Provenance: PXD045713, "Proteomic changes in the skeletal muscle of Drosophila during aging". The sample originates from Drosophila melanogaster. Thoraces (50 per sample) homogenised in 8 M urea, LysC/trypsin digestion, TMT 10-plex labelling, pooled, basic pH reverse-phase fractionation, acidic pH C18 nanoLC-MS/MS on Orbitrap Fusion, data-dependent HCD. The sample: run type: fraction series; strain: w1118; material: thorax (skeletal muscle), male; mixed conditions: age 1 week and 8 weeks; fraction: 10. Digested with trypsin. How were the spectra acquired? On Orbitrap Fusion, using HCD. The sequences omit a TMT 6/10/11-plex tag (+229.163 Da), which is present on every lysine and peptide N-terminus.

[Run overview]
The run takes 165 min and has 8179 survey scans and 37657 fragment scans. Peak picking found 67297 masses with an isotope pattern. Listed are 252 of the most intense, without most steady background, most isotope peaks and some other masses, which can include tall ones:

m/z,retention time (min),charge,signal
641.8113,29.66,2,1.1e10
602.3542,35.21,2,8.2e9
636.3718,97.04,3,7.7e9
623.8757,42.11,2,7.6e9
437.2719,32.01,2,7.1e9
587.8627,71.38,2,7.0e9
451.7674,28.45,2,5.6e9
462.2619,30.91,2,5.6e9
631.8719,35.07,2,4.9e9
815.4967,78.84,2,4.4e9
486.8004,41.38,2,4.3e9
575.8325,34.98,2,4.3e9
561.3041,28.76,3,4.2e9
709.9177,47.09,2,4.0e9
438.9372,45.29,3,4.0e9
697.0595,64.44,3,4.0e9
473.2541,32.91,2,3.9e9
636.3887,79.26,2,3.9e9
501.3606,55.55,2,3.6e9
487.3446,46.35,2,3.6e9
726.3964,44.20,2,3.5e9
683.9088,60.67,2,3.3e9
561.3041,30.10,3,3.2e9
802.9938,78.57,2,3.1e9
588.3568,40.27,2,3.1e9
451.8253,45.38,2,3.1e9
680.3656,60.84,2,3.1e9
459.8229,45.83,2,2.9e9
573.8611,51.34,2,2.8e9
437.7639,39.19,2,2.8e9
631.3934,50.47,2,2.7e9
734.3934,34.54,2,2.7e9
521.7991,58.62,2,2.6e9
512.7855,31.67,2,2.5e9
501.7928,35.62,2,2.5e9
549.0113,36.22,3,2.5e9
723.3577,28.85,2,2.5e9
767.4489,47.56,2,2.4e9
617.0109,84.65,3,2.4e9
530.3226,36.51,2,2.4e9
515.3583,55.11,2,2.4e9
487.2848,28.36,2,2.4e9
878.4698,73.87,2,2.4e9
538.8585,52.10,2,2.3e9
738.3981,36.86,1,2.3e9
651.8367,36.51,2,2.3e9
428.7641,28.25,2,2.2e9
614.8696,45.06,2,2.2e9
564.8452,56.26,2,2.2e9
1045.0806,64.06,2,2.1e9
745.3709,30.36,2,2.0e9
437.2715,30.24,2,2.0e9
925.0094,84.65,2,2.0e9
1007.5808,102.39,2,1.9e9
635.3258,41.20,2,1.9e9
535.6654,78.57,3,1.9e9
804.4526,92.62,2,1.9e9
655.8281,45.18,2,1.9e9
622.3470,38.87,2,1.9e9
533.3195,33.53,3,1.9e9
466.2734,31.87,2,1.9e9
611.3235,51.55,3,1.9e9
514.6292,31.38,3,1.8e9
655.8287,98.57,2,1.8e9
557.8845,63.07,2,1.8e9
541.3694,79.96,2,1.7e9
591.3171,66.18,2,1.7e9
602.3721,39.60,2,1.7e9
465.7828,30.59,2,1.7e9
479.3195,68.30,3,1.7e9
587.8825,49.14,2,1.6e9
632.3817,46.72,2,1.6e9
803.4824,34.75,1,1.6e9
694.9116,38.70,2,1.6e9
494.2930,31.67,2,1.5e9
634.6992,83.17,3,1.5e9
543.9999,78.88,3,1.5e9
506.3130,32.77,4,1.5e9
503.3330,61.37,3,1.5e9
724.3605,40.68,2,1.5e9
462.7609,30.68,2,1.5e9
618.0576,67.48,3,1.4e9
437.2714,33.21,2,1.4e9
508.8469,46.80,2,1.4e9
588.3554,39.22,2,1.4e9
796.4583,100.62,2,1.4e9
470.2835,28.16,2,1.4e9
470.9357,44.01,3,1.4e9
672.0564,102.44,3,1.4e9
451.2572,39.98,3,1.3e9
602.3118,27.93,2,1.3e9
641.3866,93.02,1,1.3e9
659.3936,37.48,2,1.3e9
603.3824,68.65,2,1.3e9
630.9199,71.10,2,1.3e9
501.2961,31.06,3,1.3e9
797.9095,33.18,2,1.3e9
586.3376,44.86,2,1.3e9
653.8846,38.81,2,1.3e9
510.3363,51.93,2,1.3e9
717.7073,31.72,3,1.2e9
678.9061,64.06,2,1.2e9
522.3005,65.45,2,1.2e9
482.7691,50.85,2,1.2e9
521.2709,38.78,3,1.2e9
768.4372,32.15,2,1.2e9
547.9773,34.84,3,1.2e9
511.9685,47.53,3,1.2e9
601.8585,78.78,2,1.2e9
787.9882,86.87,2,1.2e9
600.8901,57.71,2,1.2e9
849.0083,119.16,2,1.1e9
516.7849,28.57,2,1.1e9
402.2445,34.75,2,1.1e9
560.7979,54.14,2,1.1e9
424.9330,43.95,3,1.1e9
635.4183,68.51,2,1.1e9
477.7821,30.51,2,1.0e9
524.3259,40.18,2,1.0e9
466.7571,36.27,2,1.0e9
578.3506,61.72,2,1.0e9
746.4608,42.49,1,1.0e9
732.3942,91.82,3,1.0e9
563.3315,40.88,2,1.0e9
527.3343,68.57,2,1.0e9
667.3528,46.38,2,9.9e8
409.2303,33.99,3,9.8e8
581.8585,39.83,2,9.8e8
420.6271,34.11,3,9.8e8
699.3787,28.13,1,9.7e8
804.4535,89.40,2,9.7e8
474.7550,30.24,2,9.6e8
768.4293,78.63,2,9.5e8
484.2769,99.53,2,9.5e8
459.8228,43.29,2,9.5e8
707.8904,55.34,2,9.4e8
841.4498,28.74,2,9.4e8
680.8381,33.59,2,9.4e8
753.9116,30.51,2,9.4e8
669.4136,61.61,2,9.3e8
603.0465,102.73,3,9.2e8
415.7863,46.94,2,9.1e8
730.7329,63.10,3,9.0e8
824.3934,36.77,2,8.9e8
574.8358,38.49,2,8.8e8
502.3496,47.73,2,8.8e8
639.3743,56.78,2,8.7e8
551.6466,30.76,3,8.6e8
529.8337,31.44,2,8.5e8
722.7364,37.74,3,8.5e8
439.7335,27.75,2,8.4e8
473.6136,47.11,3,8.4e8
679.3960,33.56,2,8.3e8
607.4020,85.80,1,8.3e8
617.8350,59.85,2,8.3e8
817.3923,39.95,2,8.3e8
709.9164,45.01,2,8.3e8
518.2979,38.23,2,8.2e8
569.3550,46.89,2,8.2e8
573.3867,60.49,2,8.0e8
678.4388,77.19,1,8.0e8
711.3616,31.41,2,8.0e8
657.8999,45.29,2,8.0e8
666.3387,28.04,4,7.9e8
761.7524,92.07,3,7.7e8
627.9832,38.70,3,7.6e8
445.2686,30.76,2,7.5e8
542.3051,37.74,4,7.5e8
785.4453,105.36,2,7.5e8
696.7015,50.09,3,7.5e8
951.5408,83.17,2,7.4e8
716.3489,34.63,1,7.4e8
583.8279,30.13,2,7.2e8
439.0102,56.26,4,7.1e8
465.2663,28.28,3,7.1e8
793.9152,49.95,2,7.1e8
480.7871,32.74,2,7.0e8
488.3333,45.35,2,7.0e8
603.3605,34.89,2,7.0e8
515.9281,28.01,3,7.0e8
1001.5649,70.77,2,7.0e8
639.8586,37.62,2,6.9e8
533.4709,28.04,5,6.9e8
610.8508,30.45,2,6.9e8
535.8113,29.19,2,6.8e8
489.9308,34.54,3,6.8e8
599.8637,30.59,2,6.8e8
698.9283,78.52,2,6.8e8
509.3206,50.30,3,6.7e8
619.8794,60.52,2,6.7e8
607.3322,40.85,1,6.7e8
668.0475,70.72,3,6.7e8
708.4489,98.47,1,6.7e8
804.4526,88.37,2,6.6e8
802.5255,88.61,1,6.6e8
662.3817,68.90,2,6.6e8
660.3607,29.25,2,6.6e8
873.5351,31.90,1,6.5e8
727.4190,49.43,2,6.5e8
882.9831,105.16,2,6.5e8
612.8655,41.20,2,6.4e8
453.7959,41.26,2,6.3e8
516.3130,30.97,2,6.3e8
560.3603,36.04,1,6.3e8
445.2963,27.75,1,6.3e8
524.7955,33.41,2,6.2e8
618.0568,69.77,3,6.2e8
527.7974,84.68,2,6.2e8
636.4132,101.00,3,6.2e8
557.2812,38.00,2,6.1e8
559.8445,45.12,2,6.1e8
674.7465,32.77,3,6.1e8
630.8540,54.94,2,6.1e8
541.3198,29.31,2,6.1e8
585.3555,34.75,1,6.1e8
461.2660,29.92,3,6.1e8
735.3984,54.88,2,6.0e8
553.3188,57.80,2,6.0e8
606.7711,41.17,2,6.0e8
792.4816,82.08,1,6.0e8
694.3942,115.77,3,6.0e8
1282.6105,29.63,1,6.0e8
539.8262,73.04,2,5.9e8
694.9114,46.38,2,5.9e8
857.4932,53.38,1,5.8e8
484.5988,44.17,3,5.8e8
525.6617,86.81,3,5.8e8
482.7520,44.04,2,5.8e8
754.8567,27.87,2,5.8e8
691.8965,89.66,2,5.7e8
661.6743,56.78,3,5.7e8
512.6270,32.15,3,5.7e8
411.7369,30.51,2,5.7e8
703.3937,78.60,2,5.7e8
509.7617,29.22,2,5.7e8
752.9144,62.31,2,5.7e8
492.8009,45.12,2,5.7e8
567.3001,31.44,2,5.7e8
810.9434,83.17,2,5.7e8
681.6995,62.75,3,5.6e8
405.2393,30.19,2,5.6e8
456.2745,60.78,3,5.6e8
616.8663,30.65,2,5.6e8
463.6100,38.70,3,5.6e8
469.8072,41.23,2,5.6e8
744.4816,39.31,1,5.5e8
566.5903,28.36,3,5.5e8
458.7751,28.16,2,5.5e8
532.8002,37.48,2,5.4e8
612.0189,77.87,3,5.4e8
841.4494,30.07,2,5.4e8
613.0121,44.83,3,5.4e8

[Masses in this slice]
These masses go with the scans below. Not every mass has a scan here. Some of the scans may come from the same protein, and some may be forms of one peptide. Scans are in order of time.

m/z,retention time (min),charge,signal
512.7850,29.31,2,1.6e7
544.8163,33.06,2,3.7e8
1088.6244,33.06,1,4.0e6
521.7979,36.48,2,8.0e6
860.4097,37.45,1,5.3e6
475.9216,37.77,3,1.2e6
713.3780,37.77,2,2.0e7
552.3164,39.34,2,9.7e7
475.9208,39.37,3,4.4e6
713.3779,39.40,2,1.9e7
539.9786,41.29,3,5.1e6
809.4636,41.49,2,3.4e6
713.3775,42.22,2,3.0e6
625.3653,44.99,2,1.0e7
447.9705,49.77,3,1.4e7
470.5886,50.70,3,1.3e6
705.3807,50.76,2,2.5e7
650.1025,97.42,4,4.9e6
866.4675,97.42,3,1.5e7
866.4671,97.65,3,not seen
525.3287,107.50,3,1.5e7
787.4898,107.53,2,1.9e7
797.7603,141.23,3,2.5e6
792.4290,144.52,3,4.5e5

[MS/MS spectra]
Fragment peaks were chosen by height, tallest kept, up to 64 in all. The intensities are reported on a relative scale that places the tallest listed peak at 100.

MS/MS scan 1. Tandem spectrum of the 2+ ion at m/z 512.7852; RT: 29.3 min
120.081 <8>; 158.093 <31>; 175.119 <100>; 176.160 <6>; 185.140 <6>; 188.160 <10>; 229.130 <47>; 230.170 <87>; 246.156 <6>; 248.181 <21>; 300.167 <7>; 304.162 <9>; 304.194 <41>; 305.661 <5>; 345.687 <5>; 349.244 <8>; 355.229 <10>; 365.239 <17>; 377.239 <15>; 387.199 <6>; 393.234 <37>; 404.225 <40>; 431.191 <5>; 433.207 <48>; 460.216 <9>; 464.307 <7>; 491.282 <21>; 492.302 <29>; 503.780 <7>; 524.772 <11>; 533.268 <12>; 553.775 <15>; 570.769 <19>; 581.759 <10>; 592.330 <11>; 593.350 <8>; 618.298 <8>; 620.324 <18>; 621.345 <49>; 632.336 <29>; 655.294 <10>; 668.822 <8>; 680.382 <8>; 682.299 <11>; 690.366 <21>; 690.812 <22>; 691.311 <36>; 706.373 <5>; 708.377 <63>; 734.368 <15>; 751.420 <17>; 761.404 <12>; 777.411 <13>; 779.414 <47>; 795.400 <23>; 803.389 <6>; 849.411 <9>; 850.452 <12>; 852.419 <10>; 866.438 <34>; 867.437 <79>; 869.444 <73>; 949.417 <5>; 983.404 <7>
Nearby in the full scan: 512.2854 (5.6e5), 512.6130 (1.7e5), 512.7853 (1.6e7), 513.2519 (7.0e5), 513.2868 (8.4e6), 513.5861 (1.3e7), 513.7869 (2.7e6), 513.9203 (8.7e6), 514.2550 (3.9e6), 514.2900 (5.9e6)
Likeliest peptide: YVESAAR
Confidence: very high
Matched peaks: 175.12 (y1); 246.16 (y2); 404.23 (y4); 533.27 (y5); 632.34 (y6); 393.23 (b1); 492.30 (b2); 621.35 (b3); 708.38 (b4); 779.41 (b5); 850.45 (b6); 158.09 (y1-NH3); 229.13 (y2-NH3); 300.17 (y3-NH3); 387.20 (y4-NH3); 690.37 (b4-H2O); 761.40 (b5-H2O); 365.24 (a1); 464.31 (a2); 593.35 (a3); 680.38 (a4); 751.42 (a5); 503.78 (prec-H2O 2+); 230.17 (cleaved tag)

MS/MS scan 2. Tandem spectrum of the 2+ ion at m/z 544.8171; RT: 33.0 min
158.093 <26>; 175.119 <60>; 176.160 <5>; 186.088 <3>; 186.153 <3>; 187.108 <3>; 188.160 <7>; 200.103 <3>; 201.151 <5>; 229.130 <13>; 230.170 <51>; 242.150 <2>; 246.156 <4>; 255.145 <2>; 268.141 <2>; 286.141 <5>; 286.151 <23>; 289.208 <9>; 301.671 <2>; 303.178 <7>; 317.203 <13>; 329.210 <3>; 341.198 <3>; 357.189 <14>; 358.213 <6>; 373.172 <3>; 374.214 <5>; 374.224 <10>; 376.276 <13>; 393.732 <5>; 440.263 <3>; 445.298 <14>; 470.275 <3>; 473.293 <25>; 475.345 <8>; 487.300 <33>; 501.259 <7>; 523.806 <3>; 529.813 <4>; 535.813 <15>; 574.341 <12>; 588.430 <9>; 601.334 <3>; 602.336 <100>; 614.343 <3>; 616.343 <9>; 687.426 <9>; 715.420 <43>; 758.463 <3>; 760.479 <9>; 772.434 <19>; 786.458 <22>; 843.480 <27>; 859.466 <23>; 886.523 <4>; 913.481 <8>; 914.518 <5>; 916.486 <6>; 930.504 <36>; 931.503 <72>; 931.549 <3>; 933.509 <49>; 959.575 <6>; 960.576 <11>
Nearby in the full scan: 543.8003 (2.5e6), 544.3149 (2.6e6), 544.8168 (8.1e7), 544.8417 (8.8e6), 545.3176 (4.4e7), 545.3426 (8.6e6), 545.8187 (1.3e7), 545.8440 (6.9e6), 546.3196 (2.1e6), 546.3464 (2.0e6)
Likeliest peptide: SGVEIAGAR
Confidence: very high
Matched peaks: 175.12 (y1); 246.16 (y2); 303.18 (y3); 374.21 (y4); 487.30 (y5); 616.34 (y6); 358.21 (y7 2+); 772.43 (y8); 317.20 (b1); 374.22 (b2); 473.29 (b3); 602.34 (b4); 715.42 (b5); 786.46 (b6); 843.48 (b7); 914.52 (b8); 158.09 (y1-NH3); 229.13 (y2-NH3); 286.15 (y3-NH3); 357.19 (y4-NH3); 470.28 (y5-NH3); 289.21 (a1); 445.30 (a3); 574.34 (a4); 687.43 (a5); 758.46 (a6); 886.52 (a8); 535.81 (prec-H2O 2+); 200.10 (int AGA); 242.15 (int IAG); 286.14 (int GVE); 230.17 (cleaved tag)

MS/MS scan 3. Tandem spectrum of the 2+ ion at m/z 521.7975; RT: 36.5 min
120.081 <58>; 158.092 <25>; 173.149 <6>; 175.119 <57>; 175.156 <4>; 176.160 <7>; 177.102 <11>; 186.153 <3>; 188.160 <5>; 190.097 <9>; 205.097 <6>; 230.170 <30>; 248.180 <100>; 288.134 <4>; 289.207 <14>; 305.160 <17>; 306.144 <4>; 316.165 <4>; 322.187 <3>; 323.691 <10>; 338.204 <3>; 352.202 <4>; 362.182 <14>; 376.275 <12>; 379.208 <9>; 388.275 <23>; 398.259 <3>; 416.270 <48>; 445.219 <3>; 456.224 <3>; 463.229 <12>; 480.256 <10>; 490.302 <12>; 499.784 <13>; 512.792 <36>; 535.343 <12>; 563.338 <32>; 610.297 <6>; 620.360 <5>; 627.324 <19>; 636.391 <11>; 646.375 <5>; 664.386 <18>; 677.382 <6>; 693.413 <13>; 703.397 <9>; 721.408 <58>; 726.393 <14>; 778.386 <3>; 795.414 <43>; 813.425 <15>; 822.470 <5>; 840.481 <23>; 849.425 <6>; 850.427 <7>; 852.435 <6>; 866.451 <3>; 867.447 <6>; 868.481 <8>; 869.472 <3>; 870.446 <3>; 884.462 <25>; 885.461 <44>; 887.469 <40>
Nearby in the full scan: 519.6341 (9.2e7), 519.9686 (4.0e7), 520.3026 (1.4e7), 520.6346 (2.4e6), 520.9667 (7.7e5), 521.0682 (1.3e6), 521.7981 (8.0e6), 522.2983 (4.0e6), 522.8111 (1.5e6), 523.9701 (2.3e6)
Likeliest peptide: SVFTGFR
Confidence: very high
Matched peaks: 175.12 (y1); 322.19 (y2); 379.21 (y3); 480.26 (y4); 627.32 (y5); 726.39 (y6); 416.27 (b2); 563.34 (b3); 664.39 (b4); 721.41 (b5); 868.48 (b6); 158.09 (y1-NH3); 305.16 (y2-NH3); 362.18 (y3-NH3); 463.23 (y4-NH3); 610.30 (y5-NH3); 398.26 (b2-H2O); 646.38 (b4-H2O); 703.40 (b5-H2O); 289.21 (a1); 388.28 (a2); 535.34 (a3); 636.39 (a4); 693.41 (a5); 840.48 (a6); 512.79 (prec-H2O 2+); 177.10 (int GF-CO); 205.10 (int GF); 288.13 (int FTG-H2O); 306.14 (int FTG); 120.08 (F immonium); 230.17 (cleaved tag)

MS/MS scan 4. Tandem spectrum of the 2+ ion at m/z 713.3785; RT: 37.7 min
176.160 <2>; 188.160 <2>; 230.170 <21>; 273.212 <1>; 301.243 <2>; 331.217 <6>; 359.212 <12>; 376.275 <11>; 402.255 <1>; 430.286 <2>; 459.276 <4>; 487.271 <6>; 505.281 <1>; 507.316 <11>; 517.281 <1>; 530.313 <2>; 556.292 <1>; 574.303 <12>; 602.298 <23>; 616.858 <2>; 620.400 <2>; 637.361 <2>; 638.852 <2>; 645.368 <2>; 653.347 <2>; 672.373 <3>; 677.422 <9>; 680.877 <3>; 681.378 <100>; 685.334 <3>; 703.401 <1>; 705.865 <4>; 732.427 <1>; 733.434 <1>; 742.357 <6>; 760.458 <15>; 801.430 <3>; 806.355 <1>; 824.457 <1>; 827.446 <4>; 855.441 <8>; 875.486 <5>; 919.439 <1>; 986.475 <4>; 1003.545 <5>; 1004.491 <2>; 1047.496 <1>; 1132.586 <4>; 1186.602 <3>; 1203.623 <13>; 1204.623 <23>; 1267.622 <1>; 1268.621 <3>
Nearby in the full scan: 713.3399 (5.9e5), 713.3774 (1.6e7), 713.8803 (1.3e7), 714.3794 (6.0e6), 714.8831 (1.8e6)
Likeliest peptide: EQDM[+15.9949]GIMK
Confidence: very high
Matched peaks: 376.28 (y1); 507.32 (y2); 620.40 (y3); 677.42 (y4); 824.46 (y5); 359.21 (b1); 487.27 (b2); 602.30 (b3); 806.36 (b5); 919.44 (b6); 760.46 (y5-CH4SO); 875.49 (y6-CH4SO); 1003.55 (y7-CH4SO); 685.33 (b4-CH4SO); 742.36 (b5-CH4SO); 855.44 (b6-CH4SO); 986.48 (b7-CH4SO); 331.22 (a1); 459.28 (a2); 574.30 (a3); 681.38 (prec-CH4SO 2+); 230.17 (cleaved tag)

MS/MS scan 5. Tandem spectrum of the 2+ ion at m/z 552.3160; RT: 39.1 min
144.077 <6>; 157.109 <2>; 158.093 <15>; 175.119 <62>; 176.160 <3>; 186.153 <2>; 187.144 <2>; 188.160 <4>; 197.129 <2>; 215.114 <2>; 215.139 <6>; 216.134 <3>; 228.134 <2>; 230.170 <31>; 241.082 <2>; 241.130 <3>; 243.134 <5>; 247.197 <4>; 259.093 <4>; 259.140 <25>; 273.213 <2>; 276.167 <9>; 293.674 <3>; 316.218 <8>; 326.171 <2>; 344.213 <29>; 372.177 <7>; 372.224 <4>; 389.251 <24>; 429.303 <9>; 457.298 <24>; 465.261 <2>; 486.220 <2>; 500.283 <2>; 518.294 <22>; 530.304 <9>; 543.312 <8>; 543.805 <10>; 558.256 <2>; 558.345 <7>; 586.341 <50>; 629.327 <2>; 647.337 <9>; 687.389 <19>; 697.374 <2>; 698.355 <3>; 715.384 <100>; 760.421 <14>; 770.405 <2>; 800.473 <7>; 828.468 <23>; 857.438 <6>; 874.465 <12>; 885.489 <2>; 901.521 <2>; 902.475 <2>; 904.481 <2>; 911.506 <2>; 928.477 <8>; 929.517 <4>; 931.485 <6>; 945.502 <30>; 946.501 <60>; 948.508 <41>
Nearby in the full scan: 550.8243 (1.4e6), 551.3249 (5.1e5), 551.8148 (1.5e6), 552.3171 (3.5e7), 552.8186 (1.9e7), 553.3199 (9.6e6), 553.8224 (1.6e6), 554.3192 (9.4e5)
Likeliest peptide: NLEEITR
Confidence: very high
Matched peaks: 175.12 (y1); 276.17 (y2); 389.25 (y3); 518.29 (y4); 647.34 (y5); 760.42 (y6); 344.21 (b1); 457.30 (b2); 586.34 (b3); 715.38 (b4); 828.47 (b5); 929.52 (b6); 157.11 (y1-H2O); 158.09 (y1-NH3); 259.14 (y2-NH3); 372.22 (y3-NH3); 500.28 (y4-H2O); 629.33 (y5-H2O); 697.37 (b4-H2O); 698.36 (b4-NH3); 911.51 (b6-H2O); 316.22 (a1); 429.30 (a2); 558.35 (a3); 687.39 (a4); 800.47 (a5); 901.52 (a6); 543.31 (prec-H2O 2+); 543.81 (prec-NH3 2+); 187.14 (int IT-CO); 197.13 (int IT-H2O); 215.14 (int IT); 241.08 (int EE-H2O); 243.13 (int LE); 259.09 (int EE); 372.18 (int LEE); 230.17 (cleaved tag)

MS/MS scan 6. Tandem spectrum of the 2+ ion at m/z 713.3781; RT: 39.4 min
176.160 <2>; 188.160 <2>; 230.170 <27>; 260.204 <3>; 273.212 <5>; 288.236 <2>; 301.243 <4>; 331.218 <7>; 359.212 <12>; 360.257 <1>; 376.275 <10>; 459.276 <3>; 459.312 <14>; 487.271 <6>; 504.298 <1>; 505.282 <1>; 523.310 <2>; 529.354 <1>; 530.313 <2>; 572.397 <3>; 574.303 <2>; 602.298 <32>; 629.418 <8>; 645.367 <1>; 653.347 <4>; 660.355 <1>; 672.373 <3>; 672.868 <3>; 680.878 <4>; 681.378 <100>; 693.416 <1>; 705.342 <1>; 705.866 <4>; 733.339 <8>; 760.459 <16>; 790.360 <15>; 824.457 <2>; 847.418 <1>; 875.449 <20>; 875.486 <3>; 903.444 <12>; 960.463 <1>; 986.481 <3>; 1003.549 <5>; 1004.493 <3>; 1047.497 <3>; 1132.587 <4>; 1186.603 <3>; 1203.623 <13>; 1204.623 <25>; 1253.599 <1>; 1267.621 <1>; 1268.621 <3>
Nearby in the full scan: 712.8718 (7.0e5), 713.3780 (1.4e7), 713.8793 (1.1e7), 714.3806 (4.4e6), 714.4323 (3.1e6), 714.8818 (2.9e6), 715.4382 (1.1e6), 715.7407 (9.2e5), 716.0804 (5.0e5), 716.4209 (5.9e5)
Same precursor as scan 4, but 2 min later. A modification may sit on another residue here, which would move the fragments between the two sites. The peaks in common include scan 4's b1, b2, b3, y1 and y5.
Likeliest peptide: EQDMGIM[+15.9949]K
Confidence: very high
Matched peaks: 376.28 (y1); 523.31 (y2); 693.42 (y4); 824.46 (y5); 359.21 (b1); 487.27 (b2); 602.30 (b3); 733.34 (b4); 790.36 (b5); 903.44 (b6); 459.31 (y2-CH4SO); 572.40 (y3-CH4SO); 629.42 (y4-CH4SO); 760.46 (y5-CH4SO); 875.49 (y6-CH4SO); 1003.55 (y7-CH4SO); 986.48 (b7-CH4SO); 331.22 (a1); 459.28 (a2); 574.30 (a3); 705.34 (a4); 875.45 (a6); 681.38 (prec-CH4SO 2+); 230.17 (cleaved tag)

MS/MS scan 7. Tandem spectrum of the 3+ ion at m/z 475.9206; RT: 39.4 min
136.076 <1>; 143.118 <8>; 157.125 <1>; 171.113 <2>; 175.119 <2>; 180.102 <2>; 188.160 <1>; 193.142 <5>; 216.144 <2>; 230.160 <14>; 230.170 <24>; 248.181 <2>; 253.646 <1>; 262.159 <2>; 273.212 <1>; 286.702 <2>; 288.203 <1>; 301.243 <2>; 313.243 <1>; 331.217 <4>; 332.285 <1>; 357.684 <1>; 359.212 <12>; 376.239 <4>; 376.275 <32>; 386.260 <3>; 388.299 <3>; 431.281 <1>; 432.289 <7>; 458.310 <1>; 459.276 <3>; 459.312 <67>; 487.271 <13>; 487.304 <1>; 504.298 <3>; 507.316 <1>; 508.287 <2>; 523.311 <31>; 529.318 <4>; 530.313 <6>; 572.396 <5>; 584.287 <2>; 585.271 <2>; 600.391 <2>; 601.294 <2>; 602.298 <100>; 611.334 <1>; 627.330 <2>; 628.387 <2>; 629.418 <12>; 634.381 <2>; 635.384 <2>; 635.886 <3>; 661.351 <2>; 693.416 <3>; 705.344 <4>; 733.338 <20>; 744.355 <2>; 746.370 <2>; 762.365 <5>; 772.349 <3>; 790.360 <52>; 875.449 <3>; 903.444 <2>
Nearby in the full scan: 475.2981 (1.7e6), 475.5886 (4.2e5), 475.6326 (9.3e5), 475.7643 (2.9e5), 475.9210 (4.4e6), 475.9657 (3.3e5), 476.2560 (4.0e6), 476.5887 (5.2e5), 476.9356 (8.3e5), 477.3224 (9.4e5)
Same neutral mass as scan 6, at another charge and at about the same time. Recurring here: that scan's b2, b3, b4, b5, b6, y1, y2 and y4.
Likeliest peptide: EQDMGIM[+15.9949]K
Confidence: very high
Matched peaks: 376.28 (y1); 523.31 (y2); 262.16 (y2 2+); 693.42 (y4); 359.21 (b1); 487.27 (b2); 602.30 (b3); 733.34 (b4); 790.36 (b5); 903.44 (b6); 459.31 (y2-CH4SO); 230.16 (y2-CH4SO 2+); 253.65 (y2-NH3 2+); 572.40 (y3-CH4SO); 629.42 (y4-CH4SO); 584.29 (b3-H2O); 585.27 (b3-NH3); 772.35 (b5-H2O); 331.22 (a1); 459.28 (a2); 705.34 (a4); 762.37 (a5); 875.45 (a6); 143.12 (int GI-CO); 171.11 (int GI); 230.17 (cleaved tag)

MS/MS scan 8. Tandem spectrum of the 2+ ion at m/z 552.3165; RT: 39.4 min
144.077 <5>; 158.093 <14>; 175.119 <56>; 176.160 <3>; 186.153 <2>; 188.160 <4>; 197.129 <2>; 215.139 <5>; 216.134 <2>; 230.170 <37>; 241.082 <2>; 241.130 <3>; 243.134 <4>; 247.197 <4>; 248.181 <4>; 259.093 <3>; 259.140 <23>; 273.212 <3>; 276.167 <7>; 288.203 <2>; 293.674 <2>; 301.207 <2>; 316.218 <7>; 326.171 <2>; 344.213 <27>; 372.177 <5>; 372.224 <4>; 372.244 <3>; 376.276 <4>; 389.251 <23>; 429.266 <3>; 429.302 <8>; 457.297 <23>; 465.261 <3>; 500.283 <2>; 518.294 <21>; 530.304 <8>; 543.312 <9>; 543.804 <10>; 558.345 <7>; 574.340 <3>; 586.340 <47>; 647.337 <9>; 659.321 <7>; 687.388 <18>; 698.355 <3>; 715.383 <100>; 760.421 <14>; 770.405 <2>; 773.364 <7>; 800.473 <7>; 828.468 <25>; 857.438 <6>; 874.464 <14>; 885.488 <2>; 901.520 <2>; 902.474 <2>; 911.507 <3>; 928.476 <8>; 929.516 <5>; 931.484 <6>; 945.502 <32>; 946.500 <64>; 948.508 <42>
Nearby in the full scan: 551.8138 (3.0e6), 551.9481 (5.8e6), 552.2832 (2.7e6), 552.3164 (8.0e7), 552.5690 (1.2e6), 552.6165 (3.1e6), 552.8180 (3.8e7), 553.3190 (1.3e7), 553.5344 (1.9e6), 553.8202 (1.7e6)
The same precursor as scan 5 and at about the same time. The peaks in common include that scan's b5, b6, y1, y2, y3, y4, y5 and y6.
Likeliest peptide: NLEEITR
Confidence: very high
Matched peaks: 175.12 (y1); 276.17 (y2); 389.25 (y3); 518.29 (y4); 647.34 (y5); 760.42 (y6); 344.21 (b1); 457.30 (b2); 586.34 (b3); 715.38 (b4); 828.47 (b5); 929.52 (b6); 158.09 (y1-NH3); 259.14 (y2-NH3); 372.22 (y3-NH3); 500.28 (y4-H2O); 698.36 (b4-NH3); 911.51 (b6-H2O); 316.22 (a1); 429.30 (a2); 558.35 (a3); 687.39 (a4); 800.47 (a5); 901.52 (a6); 543.31 (prec-H2O 2+); 543.80 (prec-NH3 2+); 197.13 (int IT-H2O); 215.14 (int IT); 241.08 (int EE-H2O); 243.13 (int LE); 259.09 (int EE); 372.18 (int LEE); 230.17 (cleaved tag)

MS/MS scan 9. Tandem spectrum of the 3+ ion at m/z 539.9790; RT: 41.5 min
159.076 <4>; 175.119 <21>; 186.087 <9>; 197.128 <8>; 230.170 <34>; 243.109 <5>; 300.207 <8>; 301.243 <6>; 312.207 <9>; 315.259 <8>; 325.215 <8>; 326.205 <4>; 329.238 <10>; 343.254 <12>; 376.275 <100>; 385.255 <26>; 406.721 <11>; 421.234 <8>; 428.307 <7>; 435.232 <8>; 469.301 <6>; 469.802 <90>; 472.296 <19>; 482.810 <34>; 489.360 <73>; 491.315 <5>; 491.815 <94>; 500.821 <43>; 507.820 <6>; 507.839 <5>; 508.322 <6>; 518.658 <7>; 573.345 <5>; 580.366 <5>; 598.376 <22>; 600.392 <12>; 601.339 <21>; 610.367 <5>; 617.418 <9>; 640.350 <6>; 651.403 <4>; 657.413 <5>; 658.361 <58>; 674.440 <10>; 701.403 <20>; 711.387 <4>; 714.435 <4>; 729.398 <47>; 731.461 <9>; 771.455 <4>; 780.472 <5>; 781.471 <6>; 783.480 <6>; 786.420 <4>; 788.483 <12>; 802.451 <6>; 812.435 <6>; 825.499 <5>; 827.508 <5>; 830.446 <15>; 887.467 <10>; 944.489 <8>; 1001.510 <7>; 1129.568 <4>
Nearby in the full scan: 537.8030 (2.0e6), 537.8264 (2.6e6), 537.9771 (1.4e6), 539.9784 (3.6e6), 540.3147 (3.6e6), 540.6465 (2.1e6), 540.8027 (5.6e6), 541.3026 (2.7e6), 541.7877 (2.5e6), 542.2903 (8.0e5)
Likeliest peptide: IEEGATGGGQLK
Confidence: very high
Matched peaks: 376.28 (y1); 489.36 (y2); 617.42 (y3); 674.44 (y4); 731.46 (y5); 788.48 (y6); 343.25 (b1); 472.30 (b2); 601.34 (b3); 658.36 (b4); 729.40 (b5); 830.45 (b6); 887.47 (b7); 944.49 (b8); 1001.51 (b9); 1129.57 (b10); 600.39 (y3-NH3); 657.41 (y4-NH3); 714.44 (y5-NH3); 771.46 (y6-NH3); 640.35 (b4-H2O); 711.39 (b5-H2O); 812.44 (b6-H2O); 315.26 (a1); 573.35 (a3); 701.40 (a5); 802.45 (a6); 159.08 (int TG); 186.09 (int GQ); 243.11 (int GGQ); 230.17 (cleaved tag)

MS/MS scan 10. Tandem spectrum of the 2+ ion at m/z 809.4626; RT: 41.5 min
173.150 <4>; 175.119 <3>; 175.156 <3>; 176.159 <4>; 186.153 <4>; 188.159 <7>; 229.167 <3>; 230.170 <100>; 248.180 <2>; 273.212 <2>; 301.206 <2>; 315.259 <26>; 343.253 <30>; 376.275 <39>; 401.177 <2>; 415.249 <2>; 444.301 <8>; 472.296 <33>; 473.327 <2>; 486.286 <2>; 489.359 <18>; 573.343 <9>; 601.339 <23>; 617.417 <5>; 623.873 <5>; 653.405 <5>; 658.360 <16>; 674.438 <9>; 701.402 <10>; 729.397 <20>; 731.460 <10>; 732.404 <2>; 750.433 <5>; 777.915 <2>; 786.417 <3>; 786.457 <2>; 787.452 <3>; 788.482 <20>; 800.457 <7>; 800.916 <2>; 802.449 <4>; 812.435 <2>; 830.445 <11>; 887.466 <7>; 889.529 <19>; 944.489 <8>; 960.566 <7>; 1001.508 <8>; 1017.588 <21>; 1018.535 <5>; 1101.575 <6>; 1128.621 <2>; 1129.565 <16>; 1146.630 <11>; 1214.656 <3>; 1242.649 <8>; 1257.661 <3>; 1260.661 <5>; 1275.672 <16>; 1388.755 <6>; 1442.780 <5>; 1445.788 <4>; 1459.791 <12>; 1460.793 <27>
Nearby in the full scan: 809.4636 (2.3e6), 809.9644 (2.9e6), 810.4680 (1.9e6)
Same neutral mass as scan 9, at another charge and at about the same time. Recurring here: scan 9's b9, b10, y1, y2, y3, y4, y5 and y6.
Likeliest peptide: IEEGATGGGQLK
Confidence: very high
Matched peaks: 376.28 (y1); 489.36 (y2); 617.42 (y3); 674.44 (y4); 731.46 (y5); 788.48 (y6); 889.53 (y7); 960.57 (y8); 1017.59 (y9); 1146.63 (y10); 1275.67 (y11); 343.25 (b1); 472.30 (b2); 601.34 (b3); 658.36 (b4); 729.40 (b5); 830.45 (b6); 887.47 (b7); 944.49 (b8); 1001.51 (b9); 1129.57 (b10); 1242.65 (b11); 1128.62 (y10-H2O); 1257.66 (y11-H2O); 812.44 (b6-H2O); 315.26 (a1); 444.30 (a2); 573.34 (a3); 701.40 (a5); 802.45 (a6); 1101.58 (a10); 1214.66 (a11); 800.46 (prec-H2O 2+); 230.17 (cleaved tag)

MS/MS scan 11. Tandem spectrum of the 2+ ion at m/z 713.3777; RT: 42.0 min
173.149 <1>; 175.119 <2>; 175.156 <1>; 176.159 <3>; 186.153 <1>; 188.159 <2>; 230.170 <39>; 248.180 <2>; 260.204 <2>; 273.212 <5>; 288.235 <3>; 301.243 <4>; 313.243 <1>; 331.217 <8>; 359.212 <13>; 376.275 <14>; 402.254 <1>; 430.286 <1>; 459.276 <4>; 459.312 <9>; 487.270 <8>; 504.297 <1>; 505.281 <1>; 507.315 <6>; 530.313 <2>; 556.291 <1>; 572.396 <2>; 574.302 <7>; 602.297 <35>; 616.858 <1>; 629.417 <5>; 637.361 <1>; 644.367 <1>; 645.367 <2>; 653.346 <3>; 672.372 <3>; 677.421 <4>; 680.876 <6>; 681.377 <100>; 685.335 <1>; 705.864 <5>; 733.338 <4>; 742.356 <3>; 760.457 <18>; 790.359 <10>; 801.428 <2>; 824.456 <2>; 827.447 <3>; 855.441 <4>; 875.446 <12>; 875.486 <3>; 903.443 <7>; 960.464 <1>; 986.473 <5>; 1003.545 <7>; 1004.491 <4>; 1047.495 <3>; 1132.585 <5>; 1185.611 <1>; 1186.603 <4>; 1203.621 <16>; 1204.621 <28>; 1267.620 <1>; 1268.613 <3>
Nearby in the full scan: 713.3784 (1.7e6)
The same precursor as scan 6, but 3 min later. The peaks in common include that scan's b1, b2, b3, b4, b5, b6, y1 and y5.
Likeliest peptide: EQDMGIM[+15.9949]K
Confidence: high
Next best: EQDM[+15.9949]GIMK (very low)
Positional isomers that this scan does not fully resolve.
Matched peaks for the leading candidate: 376.28 (y1); 824.46 (y5); 359.21 (b1); 487.27 (b2); 602.30 (b3); 733.34 (b4); 790.36 (b5); 903.44 (b6); 459.31 (y2-CH4SO); 572.40 (y3-CH4SO); 629.42 (y4-CH4SO); 760.46 (y5-CH4SO); 875.49 (y6-CH4SO); 1003.55 (y7-CH4SO); 331.22 (a1); 459.28 (a2); 574.30 (a3); 875.45 (a6); 681.38 (prec-CH4SO 2+); 230.17 (cleaved tag)

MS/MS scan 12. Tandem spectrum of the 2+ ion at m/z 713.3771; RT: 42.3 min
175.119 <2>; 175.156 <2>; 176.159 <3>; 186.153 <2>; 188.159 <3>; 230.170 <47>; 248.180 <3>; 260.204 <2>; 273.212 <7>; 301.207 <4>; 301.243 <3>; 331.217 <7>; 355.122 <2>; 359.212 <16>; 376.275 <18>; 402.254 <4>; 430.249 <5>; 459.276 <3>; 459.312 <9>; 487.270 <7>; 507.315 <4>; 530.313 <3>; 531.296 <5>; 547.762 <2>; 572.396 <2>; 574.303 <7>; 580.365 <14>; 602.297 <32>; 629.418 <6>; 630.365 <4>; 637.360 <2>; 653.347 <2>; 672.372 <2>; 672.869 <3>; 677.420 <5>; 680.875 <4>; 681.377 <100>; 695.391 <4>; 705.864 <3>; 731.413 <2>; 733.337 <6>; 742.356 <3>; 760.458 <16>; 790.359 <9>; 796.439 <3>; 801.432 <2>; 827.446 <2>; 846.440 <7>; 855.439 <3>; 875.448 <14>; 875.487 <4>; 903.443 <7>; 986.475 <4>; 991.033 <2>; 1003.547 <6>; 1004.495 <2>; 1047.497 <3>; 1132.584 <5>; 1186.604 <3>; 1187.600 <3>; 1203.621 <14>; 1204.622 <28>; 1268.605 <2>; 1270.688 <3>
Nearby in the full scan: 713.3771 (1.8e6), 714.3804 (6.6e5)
Same neutral mass as scan 7, at another charge, but 3 min later. Recurring here: scan 7's b1, b2, b3, b4, b5, b6 and y1.
Likeliest peptide: EQDMGIM[+15.9949]K
Confidence: moderate
Next best: EQDM[+15.9949]GIMK (very low)
Positional isomers that this scan does not fully resolve.
Matched peaks for the leading candidate: 376.28 (y1); 359.21 (b1); 487.27 (b2); 602.30 (b3); 733.34 (b4); 790.36 (b5); 903.44 (b6); 459.31 (y2-CH4SO); 572.40 (y3-CH4SO); 629.42 (y4-CH4SO); 760.46 (y5-CH4SO); 875.49 (y6-CH4SO); 1003.55 (y7-CH4SO); 986.48 (b7-CH4SO); 331.22 (a1); 459.28 (a2); 574.30 (a3); 875.45 (a6); 681.38 (prec-CH4SO 2+); 230.17 (cleaved tag)

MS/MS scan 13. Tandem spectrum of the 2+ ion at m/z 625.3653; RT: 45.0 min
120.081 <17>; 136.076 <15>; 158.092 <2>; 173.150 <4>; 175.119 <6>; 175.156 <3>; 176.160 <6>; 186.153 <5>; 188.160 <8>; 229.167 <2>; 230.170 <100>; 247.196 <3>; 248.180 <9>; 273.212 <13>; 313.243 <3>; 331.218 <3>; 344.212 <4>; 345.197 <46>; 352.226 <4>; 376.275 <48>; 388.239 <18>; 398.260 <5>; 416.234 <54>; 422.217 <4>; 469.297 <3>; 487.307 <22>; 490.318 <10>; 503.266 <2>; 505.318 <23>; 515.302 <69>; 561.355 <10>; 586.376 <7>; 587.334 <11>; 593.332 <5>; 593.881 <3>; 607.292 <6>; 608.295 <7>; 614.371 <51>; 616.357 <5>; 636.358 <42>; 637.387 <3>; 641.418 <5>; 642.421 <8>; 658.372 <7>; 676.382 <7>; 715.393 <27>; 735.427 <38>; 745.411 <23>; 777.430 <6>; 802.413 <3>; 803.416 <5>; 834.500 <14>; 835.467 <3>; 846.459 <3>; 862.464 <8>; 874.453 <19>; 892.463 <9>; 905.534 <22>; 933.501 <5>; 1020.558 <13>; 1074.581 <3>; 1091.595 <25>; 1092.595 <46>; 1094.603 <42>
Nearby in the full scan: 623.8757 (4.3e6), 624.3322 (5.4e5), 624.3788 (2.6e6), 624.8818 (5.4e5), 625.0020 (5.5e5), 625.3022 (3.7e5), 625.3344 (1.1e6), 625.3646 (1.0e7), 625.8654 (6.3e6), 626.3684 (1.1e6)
Likeliest peptide: DAVVMEK
Confidence: very high
Matched peaks: 376.28 (y1); 505.32 (y2); 636.36 (y3); 735.43 (y4); 834.50 (y5); 905.53 (y6); 345.20 (b1); 416.23 (b2); 515.30 (b3); 614.37 (b4); 745.41 (b5); 874.45 (b6); 388.24 (a2); 487.31 (a3); 586.38 (a4); 846.46 (a6); 616.36 (prec-H2O 2+); 230.17 (cleaved tag)

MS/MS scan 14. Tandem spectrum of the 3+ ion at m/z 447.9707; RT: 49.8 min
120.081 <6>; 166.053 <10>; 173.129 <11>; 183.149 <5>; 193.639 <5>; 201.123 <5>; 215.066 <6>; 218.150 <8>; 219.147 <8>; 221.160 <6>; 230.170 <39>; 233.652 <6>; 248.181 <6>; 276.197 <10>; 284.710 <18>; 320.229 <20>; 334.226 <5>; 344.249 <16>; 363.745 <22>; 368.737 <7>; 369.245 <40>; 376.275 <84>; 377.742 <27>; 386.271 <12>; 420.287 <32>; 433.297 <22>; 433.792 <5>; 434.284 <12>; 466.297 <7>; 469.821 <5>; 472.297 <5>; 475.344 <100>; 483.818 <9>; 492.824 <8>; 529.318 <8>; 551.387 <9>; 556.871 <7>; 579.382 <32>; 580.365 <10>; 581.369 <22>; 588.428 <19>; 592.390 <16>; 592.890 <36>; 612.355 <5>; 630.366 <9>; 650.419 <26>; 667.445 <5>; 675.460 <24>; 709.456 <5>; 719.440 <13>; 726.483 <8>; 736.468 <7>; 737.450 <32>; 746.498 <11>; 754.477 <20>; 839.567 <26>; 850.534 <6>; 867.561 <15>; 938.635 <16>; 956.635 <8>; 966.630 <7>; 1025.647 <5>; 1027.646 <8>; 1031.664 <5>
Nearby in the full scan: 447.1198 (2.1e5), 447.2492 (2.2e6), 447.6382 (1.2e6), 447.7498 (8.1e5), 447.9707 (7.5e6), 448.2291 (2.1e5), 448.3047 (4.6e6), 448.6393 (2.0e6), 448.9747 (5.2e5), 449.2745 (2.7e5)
Likeliest peptide: RPLASIVK
Confidence: very high
Matched peaks: 376.28 (y1); 475.34 (y2); 588.43 (y3); 675.46 (y4); 746.50 (y5); 956.64 (y7); 386.27 (b1); 193.64 (b1 2+); 667.45 (b4); 334.23 (b4 2+); 754.48 (b5); 377.74 (b5 2+); 867.56 (b6); 434.28 (b6 2+); 966.63 (b7); 483.82 (b7 2+); 466.30 (b2-NH3); 233.65 (b2-NH3 2+); 579.38 (b3-NH3); 650.42 (b4-NH3); 736.47 (b5-H2O); 737.45 (b5-NH3); 368.74 (b5-H2O 2+); 850.53 (b6-NH3); 726.48 (a5); 839.57 (a6); 938.64 (a7); 173.13 (int SI-CO); 201.12 (int SI); 581.37 (int PLASIV); 230.17 (cleaved tag)

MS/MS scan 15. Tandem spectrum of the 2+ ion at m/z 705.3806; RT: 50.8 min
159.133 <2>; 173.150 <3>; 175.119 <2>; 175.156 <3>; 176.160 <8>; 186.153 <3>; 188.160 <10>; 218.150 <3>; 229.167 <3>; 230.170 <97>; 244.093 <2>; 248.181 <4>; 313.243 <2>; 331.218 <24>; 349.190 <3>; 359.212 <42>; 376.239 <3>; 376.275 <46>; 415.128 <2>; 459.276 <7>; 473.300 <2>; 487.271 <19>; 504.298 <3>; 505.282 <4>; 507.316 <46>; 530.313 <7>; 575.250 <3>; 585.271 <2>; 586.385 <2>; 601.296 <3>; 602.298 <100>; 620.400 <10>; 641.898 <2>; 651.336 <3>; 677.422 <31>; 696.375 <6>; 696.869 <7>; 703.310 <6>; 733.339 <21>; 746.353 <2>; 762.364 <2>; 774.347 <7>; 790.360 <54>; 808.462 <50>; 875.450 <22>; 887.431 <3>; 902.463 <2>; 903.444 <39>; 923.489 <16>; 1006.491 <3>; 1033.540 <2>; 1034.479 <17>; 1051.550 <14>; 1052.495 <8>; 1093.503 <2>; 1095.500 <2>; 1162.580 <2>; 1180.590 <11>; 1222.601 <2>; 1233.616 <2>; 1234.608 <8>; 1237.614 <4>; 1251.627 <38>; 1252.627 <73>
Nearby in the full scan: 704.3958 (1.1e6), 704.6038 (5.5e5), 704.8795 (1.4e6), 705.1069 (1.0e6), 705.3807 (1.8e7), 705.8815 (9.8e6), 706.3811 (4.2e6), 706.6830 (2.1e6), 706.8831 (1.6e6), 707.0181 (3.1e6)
Compared with scan 7, the neutral mass is about 15.99 Da lighter. The peaks in common include that scan's b1, b2, b3, b4, b5, b6 and y1. Shifted by that mass: that scan's y2 to 507.32, y4 to 677.42.
Likeliest peptide: EQDMGIMK
Confidence: very high
Matched peaks: 376.28 (y1); 507.32 (y2); 620.40 (y3); 677.42 (y4); 808.46 (y5); 923.49 (y6); 1051.55 (y7); 359.21 (b1); 487.27 (b2); 602.30 (b3); 733.34 (b4); 790.36 (b5); 903.44 (b6); 1034.48 (b7); 1033.54 (y7-H2O); 585.27 (b3-NH3); 331.22 (a1); 459.28 (a2); 762.36 (a5); 875.45 (a6); 1006.49 (a7); 696.38 (prec-H2O 2+); 696.87 (prec-NH3 2+); 244.09 (int QD); 230.17 (cleaved tag)

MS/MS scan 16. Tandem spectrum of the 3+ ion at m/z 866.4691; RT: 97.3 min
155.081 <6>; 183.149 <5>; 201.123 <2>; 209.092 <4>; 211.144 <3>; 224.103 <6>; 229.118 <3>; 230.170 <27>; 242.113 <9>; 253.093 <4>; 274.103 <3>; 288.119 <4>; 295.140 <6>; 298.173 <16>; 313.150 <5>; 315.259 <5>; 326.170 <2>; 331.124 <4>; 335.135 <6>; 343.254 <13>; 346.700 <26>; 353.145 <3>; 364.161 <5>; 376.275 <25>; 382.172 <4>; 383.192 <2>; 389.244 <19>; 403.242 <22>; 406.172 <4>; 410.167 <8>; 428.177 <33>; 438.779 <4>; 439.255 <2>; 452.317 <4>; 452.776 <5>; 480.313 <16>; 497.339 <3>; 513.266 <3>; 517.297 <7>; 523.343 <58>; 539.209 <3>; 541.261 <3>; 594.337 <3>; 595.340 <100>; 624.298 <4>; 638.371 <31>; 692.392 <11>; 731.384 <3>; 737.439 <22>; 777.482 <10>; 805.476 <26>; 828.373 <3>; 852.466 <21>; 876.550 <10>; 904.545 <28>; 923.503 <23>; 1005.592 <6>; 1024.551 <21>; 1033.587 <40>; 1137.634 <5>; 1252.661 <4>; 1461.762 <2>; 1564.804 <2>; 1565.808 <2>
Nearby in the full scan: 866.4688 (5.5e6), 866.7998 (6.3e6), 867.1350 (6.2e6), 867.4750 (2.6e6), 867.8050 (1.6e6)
Likeliest peptide: LHDPLVEPGSADLTADVDFK
Confidence: very high
Matched peaks: 376.28 (y1); 523.34 (y2); 638.37 (y3); 737.44 (y4); 852.47 (y5); 923.50 (y6); 1024.55 (y7); 1137.63 (y8); 1252.66 (y9); 1564.80 (y13); 343.25 (b1); 480.31 (b2); 595.34 (b3); 298.17 (b3 2+); 692.39 (b4); 346.70 (b4 2+); 805.48 (b5); 403.24 (b5 2+); 904.55 (b6); 452.78 (b6 2+); 1033.59 (b7); 517.30 (b7 2+); 594.34 (b9 2+); 315.26 (a1); 452.32 (a2); 777.48 (a5); 876.55 (a6); 1005.59 (a7); 155.08 (int PG); 183.15 (int PL-CO); 201.12 (int VE-CO); 211.14 (int PL); 224.10 (int PGS-H2O); 229.12 (int VE); 242.11 (int PGS); 253.09 (int HD); 274.10 (int SAD); 288.12 (int TAD); 313.15 (int PGSA); 326.17 (int DPL); 331.12 (int GSAD); 383.19 (int VEPG); 428.18 (int PGSAD); 439.26 (int PLVE); 541.26 (int PGSADL); 230.17 (cleaved tag); 1565.81 (y13 iso1)

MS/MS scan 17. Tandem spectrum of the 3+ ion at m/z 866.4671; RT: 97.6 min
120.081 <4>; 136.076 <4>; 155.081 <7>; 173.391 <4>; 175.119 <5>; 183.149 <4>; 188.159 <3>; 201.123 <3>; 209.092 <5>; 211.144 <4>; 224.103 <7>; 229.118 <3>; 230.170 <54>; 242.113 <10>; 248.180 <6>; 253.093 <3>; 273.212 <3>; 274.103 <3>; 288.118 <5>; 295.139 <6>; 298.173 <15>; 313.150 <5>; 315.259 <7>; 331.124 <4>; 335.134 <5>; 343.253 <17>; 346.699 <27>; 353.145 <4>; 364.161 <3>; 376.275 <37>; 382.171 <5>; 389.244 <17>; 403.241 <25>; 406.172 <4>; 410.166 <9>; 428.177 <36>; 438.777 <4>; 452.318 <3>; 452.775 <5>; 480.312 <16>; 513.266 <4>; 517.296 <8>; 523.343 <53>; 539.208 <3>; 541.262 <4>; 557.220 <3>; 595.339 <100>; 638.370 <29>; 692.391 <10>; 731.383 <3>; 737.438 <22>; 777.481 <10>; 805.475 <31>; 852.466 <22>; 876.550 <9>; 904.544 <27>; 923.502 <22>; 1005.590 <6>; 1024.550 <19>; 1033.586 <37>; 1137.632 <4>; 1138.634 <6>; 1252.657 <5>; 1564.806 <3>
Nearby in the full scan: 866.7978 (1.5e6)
Same precursor as scan 16 and at about the same time. Recurring here: scan 16's y3, y4, y5, y6, y7, y8, y9 and y13.
Likeliest peptide: LHDPLVEPGSADLTADVDFK
Confidence: very high
Matched peaks: 376.28 (y1); 523.34 (y2); 638.37 (y3); 737.44 (y4); 852.47 (y5); 923.50 (y6); 1024.55 (y7); 1137.63 (y8); 1252.66 (y9); 1564.81 (y13); 343.25 (b1); 480.31 (b2); 595.34 (b3); 298.17 (b3 2+); 692.39 (b4); 346.70 (b4 2+); 805.48 (b5); 403.24 (b5 2+); 904.54 (b6); 452.78 (b6 2+); 1033.59 (b7); 517.30 (b7 2+); 315.26 (a1); 452.32 (a2); 777.48 (a5); 876.55 (a6); 1005.59 (a7); 155.08 (int PG); 183.15 (int PL-CO); 201.12 (int VE-CO); 211.14 (int PL); 224.10 (int PGS-H2O); 229.12 (int VE); 242.11 (int PGS); 253.09 (int HD); 274.10 (int SAD); 288.12 (int TAD); 313.15 (int PGSA); 331.12 (int GSAD); 428.18 (int PGSAD); 541.26 (int PGSADL); 120.08 (F immonium); 230.17 (cleaved tag); 1138.63 (y8 iso1)

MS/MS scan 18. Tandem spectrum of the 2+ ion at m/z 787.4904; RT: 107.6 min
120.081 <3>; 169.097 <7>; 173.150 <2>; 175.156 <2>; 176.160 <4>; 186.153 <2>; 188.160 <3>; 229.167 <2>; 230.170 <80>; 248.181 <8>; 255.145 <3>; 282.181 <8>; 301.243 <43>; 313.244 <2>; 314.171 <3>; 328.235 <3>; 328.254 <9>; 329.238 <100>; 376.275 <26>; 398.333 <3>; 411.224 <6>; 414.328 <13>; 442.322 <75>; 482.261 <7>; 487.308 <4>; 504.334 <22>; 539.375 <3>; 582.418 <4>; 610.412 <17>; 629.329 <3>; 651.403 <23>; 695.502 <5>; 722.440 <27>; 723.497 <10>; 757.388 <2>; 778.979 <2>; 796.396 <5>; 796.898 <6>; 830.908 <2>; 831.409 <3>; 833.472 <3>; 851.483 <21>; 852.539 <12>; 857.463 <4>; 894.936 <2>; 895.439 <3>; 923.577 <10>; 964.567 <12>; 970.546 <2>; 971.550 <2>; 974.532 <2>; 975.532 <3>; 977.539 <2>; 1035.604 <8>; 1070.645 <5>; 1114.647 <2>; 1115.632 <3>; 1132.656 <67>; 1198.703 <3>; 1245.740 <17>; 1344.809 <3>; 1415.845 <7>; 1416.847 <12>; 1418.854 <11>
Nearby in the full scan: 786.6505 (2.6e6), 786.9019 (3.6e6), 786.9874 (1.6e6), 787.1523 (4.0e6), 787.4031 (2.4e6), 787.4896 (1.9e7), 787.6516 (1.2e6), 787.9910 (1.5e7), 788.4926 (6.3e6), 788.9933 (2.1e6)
Likeliest peptide: VLPAIEAFQK
Confidence: very high
Matched peaks: 376.28 (y1); 504.33 (y2); 651.40 (y3); 722.44 (y4); 851.48 (y5); 964.57 (y6); 1035.60 (y7); 1132.66 (y8); 1245.74 (y9); 329.24 (b1); 442.32 (b2); 539.38 (b3); 610.41 (b4); 723.50 (b5); 852.54 (b6); 923.58 (b7); 1070.65 (b8); 1198.70 (b9); 487.31 (y2-NH3); 833.47 (y5-H2O); 1114.65 (y8-H2O); 1115.63 (y8-NH3); 301.24 (a1); 414.33 (a2); 582.42 (a4); 695.50 (a5); 778.98 (prec-NH3 2+); 169.10 (int PA); 282.18 (int LPA); 314.17 (int AIE); 411.22 (int PAIE); 482.26 (int PAIEA); 629.33 (int PAIEAF); 120.08 (F immonium); 230.17 (cleaved tag)

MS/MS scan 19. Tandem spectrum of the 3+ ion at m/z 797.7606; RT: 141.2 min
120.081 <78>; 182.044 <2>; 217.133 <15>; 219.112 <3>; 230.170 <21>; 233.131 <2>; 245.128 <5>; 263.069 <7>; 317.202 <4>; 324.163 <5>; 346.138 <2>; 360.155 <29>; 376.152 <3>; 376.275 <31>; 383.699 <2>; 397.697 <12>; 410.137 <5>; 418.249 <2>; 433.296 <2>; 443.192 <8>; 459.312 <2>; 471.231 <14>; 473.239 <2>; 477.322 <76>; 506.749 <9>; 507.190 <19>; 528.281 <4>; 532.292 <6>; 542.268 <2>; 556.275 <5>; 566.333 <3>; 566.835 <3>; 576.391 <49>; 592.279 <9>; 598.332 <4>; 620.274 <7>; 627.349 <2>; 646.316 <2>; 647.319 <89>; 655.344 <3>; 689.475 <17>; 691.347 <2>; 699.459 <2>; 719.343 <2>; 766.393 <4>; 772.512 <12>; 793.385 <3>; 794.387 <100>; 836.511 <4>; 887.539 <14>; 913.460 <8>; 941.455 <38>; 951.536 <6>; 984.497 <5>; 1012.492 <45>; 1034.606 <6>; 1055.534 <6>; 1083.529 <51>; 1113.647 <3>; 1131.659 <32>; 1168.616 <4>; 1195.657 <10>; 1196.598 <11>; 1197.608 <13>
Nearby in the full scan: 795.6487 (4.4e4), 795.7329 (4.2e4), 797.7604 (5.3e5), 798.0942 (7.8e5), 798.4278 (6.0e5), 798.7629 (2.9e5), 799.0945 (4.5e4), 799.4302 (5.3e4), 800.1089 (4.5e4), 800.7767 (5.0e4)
Likeliest peptide: STNDFFAALPFDM[+15.9949]LVTK
Confidence: very high
Matched peaks: 376.28 (y1); 477.32 (y2); 576.39 (y3); 689.48 (y4); 836.51 (y5); 951.54 (y6); 1195.66 (y8); 598.33 (y8 2+); 317.20 (b1); 418.25 (b2); 532.29 (b3); 647.32 (b4); 794.39 (b5); 941.46 (b6); 1012.49 (b7); 1083.53 (b8); 459.31 (y2-H2O); 772.51 (y5-CH4SO); 887.54 (y6-CH4SO); 1034.61 (y7-CH4SO); 1131.66 (y8-CH4SO); 566.33 (y8-CH4SO 2+); 766.39 (a5); 913.46 (a6); 984.50 (a7); 1055.53 (a8); 217.13 (int PF-CO); 219.11 (int FA); 245.13 (int PF); 263.07 (int DM[+15.9949]); 360.16 (int PFD); 376.15 (int DM[+15.9949]L); 410.14 (int FDM[+15.9949]); 473.24 (int LPFD); 507.19 (int PFDM[+15.9949]); 620.27 (int PFDM[+15.9949]L); 719.34 (int PFDM[+15.9949]LV); 120.08 (F immonium); 230.17 (cleaved tag); 566.84 (y8-CH4SO 2+ iso1)

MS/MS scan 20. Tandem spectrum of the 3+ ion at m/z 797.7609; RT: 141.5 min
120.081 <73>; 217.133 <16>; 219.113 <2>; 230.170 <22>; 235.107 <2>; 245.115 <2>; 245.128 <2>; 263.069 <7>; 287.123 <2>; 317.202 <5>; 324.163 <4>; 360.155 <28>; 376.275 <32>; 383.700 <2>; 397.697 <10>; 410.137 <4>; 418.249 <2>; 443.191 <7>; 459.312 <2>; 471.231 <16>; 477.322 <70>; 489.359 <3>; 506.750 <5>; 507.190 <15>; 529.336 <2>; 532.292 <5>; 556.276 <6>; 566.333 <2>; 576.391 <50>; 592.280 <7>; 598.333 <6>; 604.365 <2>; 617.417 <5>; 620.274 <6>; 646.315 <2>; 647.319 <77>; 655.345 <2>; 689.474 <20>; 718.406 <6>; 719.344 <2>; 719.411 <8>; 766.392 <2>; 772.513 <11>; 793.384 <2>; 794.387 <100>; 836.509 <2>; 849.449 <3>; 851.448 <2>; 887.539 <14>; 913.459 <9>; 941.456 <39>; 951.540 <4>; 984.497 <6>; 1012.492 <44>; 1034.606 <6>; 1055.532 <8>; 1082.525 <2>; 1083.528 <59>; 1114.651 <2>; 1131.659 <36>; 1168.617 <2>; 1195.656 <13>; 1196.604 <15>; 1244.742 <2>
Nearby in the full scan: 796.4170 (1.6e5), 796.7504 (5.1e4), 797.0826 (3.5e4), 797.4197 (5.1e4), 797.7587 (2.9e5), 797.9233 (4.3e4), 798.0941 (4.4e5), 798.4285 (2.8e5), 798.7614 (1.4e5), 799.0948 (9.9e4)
Same precursor as scan 19 and at about the same time. The peaks in common include that scan's y1, y2, y3, y4, y5, y6, y8 and y8 2+.
Likeliest peptide: STNDFFAALPFDM[+15.9949]LVTK
Confidence: very high
Matched peaks: 376.28 (y1); 477.32 (y2); 576.39 (y3); 689.47 (y4); 836.51 (y5); 951.54 (y6); 1195.66 (y8); 598.33 (y8 2+); 317.20 (b1); 418.25 (b2); 532.29 (b3); 647.32 (b4); 794.39 (b5); 941.46 (b6); 1012.49 (b7); 1083.53 (b8); 1196.60 (b9); 459.31 (y2-H2O); 772.51 (y5-CH4SO); 887.54 (y6-CH4SO); 1034.61 (y7-CH4SO); 1131.66 (y8-CH4SO); 566.33 (y8-CH4SO 2+); 1244.74 (y9-CH4SO); 766.39 (a5); 913.46 (a6); 984.50 (a7); 1055.53 (a8); 1168.62 (a9); 217.13 (int PF-CO); 219.11 (int FA); 245.13 (int PF); 263.07 (int DM[+15.9949]); 360.16 (int PFD); 410.14 (int FDM[+15.9949]); 507.19 (int PFDM[+15.9949]); 620.27 (int PFDM[+15.9949]L); 719.34 (int PFDM[+15.9949]LV); 120.08 (F immonium); 230.17 (cleaved tag)

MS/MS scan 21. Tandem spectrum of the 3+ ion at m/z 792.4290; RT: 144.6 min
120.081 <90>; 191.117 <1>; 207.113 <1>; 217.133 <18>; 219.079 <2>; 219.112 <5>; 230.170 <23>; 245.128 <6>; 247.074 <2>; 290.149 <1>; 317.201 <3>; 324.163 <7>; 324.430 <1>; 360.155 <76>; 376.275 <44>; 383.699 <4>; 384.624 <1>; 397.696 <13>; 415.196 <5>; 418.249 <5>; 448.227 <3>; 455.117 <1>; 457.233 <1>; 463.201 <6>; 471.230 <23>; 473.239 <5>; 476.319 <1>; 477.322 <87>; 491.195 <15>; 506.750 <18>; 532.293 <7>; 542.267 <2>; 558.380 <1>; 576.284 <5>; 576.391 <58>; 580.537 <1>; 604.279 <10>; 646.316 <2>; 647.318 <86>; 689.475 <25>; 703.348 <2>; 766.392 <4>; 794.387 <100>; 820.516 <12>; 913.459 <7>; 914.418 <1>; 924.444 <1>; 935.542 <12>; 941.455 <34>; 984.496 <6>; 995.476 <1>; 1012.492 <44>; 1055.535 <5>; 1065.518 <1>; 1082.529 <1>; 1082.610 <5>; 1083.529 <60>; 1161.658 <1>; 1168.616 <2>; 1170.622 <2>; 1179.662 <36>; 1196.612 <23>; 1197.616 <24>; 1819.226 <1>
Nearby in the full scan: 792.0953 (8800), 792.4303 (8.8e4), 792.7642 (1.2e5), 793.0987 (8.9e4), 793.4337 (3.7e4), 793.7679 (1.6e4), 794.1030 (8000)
Compared with scan 19, the neutral mass is about 15.99 Da lighter. Shared peaks include that scan's b5, b6, b7, b8, y1, y2, y3 and y4. Shifted by that mass: scan 19's y5 to 820.52, y6 to 935.54, y8 to 1179.66.
Likeliest peptide: STNDFFAALPFDMLVTK
Confidence: very high
Matched peaks: 376.28 (y1); 477.32 (y2); 576.39 (y3); 689.48 (y4); 820.52 (y5); 935.54 (y6); 1082.61 (y7); 1179.66 (y8); 317.20 (b1); 418.25 (b2); 532.29 (b3); 647.32 (b4); 794.39 (b5); 941.46 (b6); 1012.49 (b7); 1083.53 (b8); 1196.61 (b9); 558.38 (y3-H2O); 1161.66 (y8-H2O); 1065.52 (b8-H2O); 766.39 (a5); 913.46 (a6); 984.50 (a7); 1055.54 (a8); 1168.62 (a9); 191.12 (int FA-CO); 217.13 (int PF-CO); 219.08 (int DM-CO); 219.11 (int FA); 245.13 (int PF); 247.07 (int DM); 290.15 (int FAA); 360.16 (int PFD); 473.24 (int LPFD); 491.20 (int PFDM); 604.28 (int PFDML); 703.35 (int PFDMLV); 120.08 (F immonium); 230.17 (cleaved tag); 1197.62 (b9 iso1)

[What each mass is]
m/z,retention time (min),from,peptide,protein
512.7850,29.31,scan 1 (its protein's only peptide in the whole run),YVESAAR,sgl (rests on one peptide)
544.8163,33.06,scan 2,SGVEIAGAR,pug
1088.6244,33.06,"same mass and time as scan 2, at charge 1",SGVEIAGAR,pug
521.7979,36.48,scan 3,SVFTGFR,Mpcp1
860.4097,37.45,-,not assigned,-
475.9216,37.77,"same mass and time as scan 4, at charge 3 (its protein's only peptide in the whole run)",EQDM[+15.9949]GIMK,Gcst (rests on one peptide)
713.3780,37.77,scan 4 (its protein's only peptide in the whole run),EQDM[+15.9949]GIMK,Gcst (rests on one peptide)
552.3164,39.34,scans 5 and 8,NLEEITR,pug
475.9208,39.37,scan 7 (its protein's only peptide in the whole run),EQDMGIM[+15.9949]K,Gcst (rests on one peptide)
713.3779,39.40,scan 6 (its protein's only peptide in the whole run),EQDMGIM[+15.9949]K,Gcst (rests on one peptide)
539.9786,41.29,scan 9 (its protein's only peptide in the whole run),IEEGATGGGQLK,LD35927p (Q9W3K6) (rests on one peptide)
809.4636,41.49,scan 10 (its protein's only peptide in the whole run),IEEGATGGGQLK,LD35927p (Q9W3K6) (rests on one peptide)
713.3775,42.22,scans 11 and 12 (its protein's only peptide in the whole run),EQDMGIM[+15.9949]K (site uncertain),Gcst (rests on one peptide)
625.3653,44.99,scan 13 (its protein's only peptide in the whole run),DAVVMEK,su(Hw) (rests on one peptide)
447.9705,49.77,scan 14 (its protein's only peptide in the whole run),RPLASIVK,TBC1D23 (rests on one peptide)
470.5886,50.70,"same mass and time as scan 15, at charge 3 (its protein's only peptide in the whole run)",EQDMGIMK,Gcst (rests on one peptide)
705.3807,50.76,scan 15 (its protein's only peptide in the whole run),EQDMGIMK,Gcst (rests on one peptide)
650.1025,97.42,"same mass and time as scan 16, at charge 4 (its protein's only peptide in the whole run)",LHDPLVEPGSADLTADVDFK,CG17726 (rests on one peptide)
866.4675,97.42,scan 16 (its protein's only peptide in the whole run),LHDPLVEPGSADLTADVDFK,CG17726 (rests on one peptide)
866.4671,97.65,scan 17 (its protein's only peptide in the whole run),LHDPLVEPGSADLTADVDFK,CG17726 (rests on one peptide)
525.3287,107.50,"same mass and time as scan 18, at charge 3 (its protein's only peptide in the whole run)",VLPAIEAFQK,LD10016p (Q9W3C3) (rests on one peptide)
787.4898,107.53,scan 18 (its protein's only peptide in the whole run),VLPAIEAFQK,LD10016p (Q9W3C3) (rests on one peptide)
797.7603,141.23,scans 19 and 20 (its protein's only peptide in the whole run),STNDFFAALPFDM[+15.9949]LVTK,Jhbp14 (rests on one peptide)
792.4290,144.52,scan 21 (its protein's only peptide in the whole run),STNDFFAALPFDMLVTK,Jhbp14 (rests on one peptide)

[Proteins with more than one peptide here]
- Scans 2, 5 and 8: 2 peptides of C-1-tetrahydrofolate synthase, cytoplasmic (pug, O96553). These scans cover residues 192-200 and 234-240 of its 968 residues.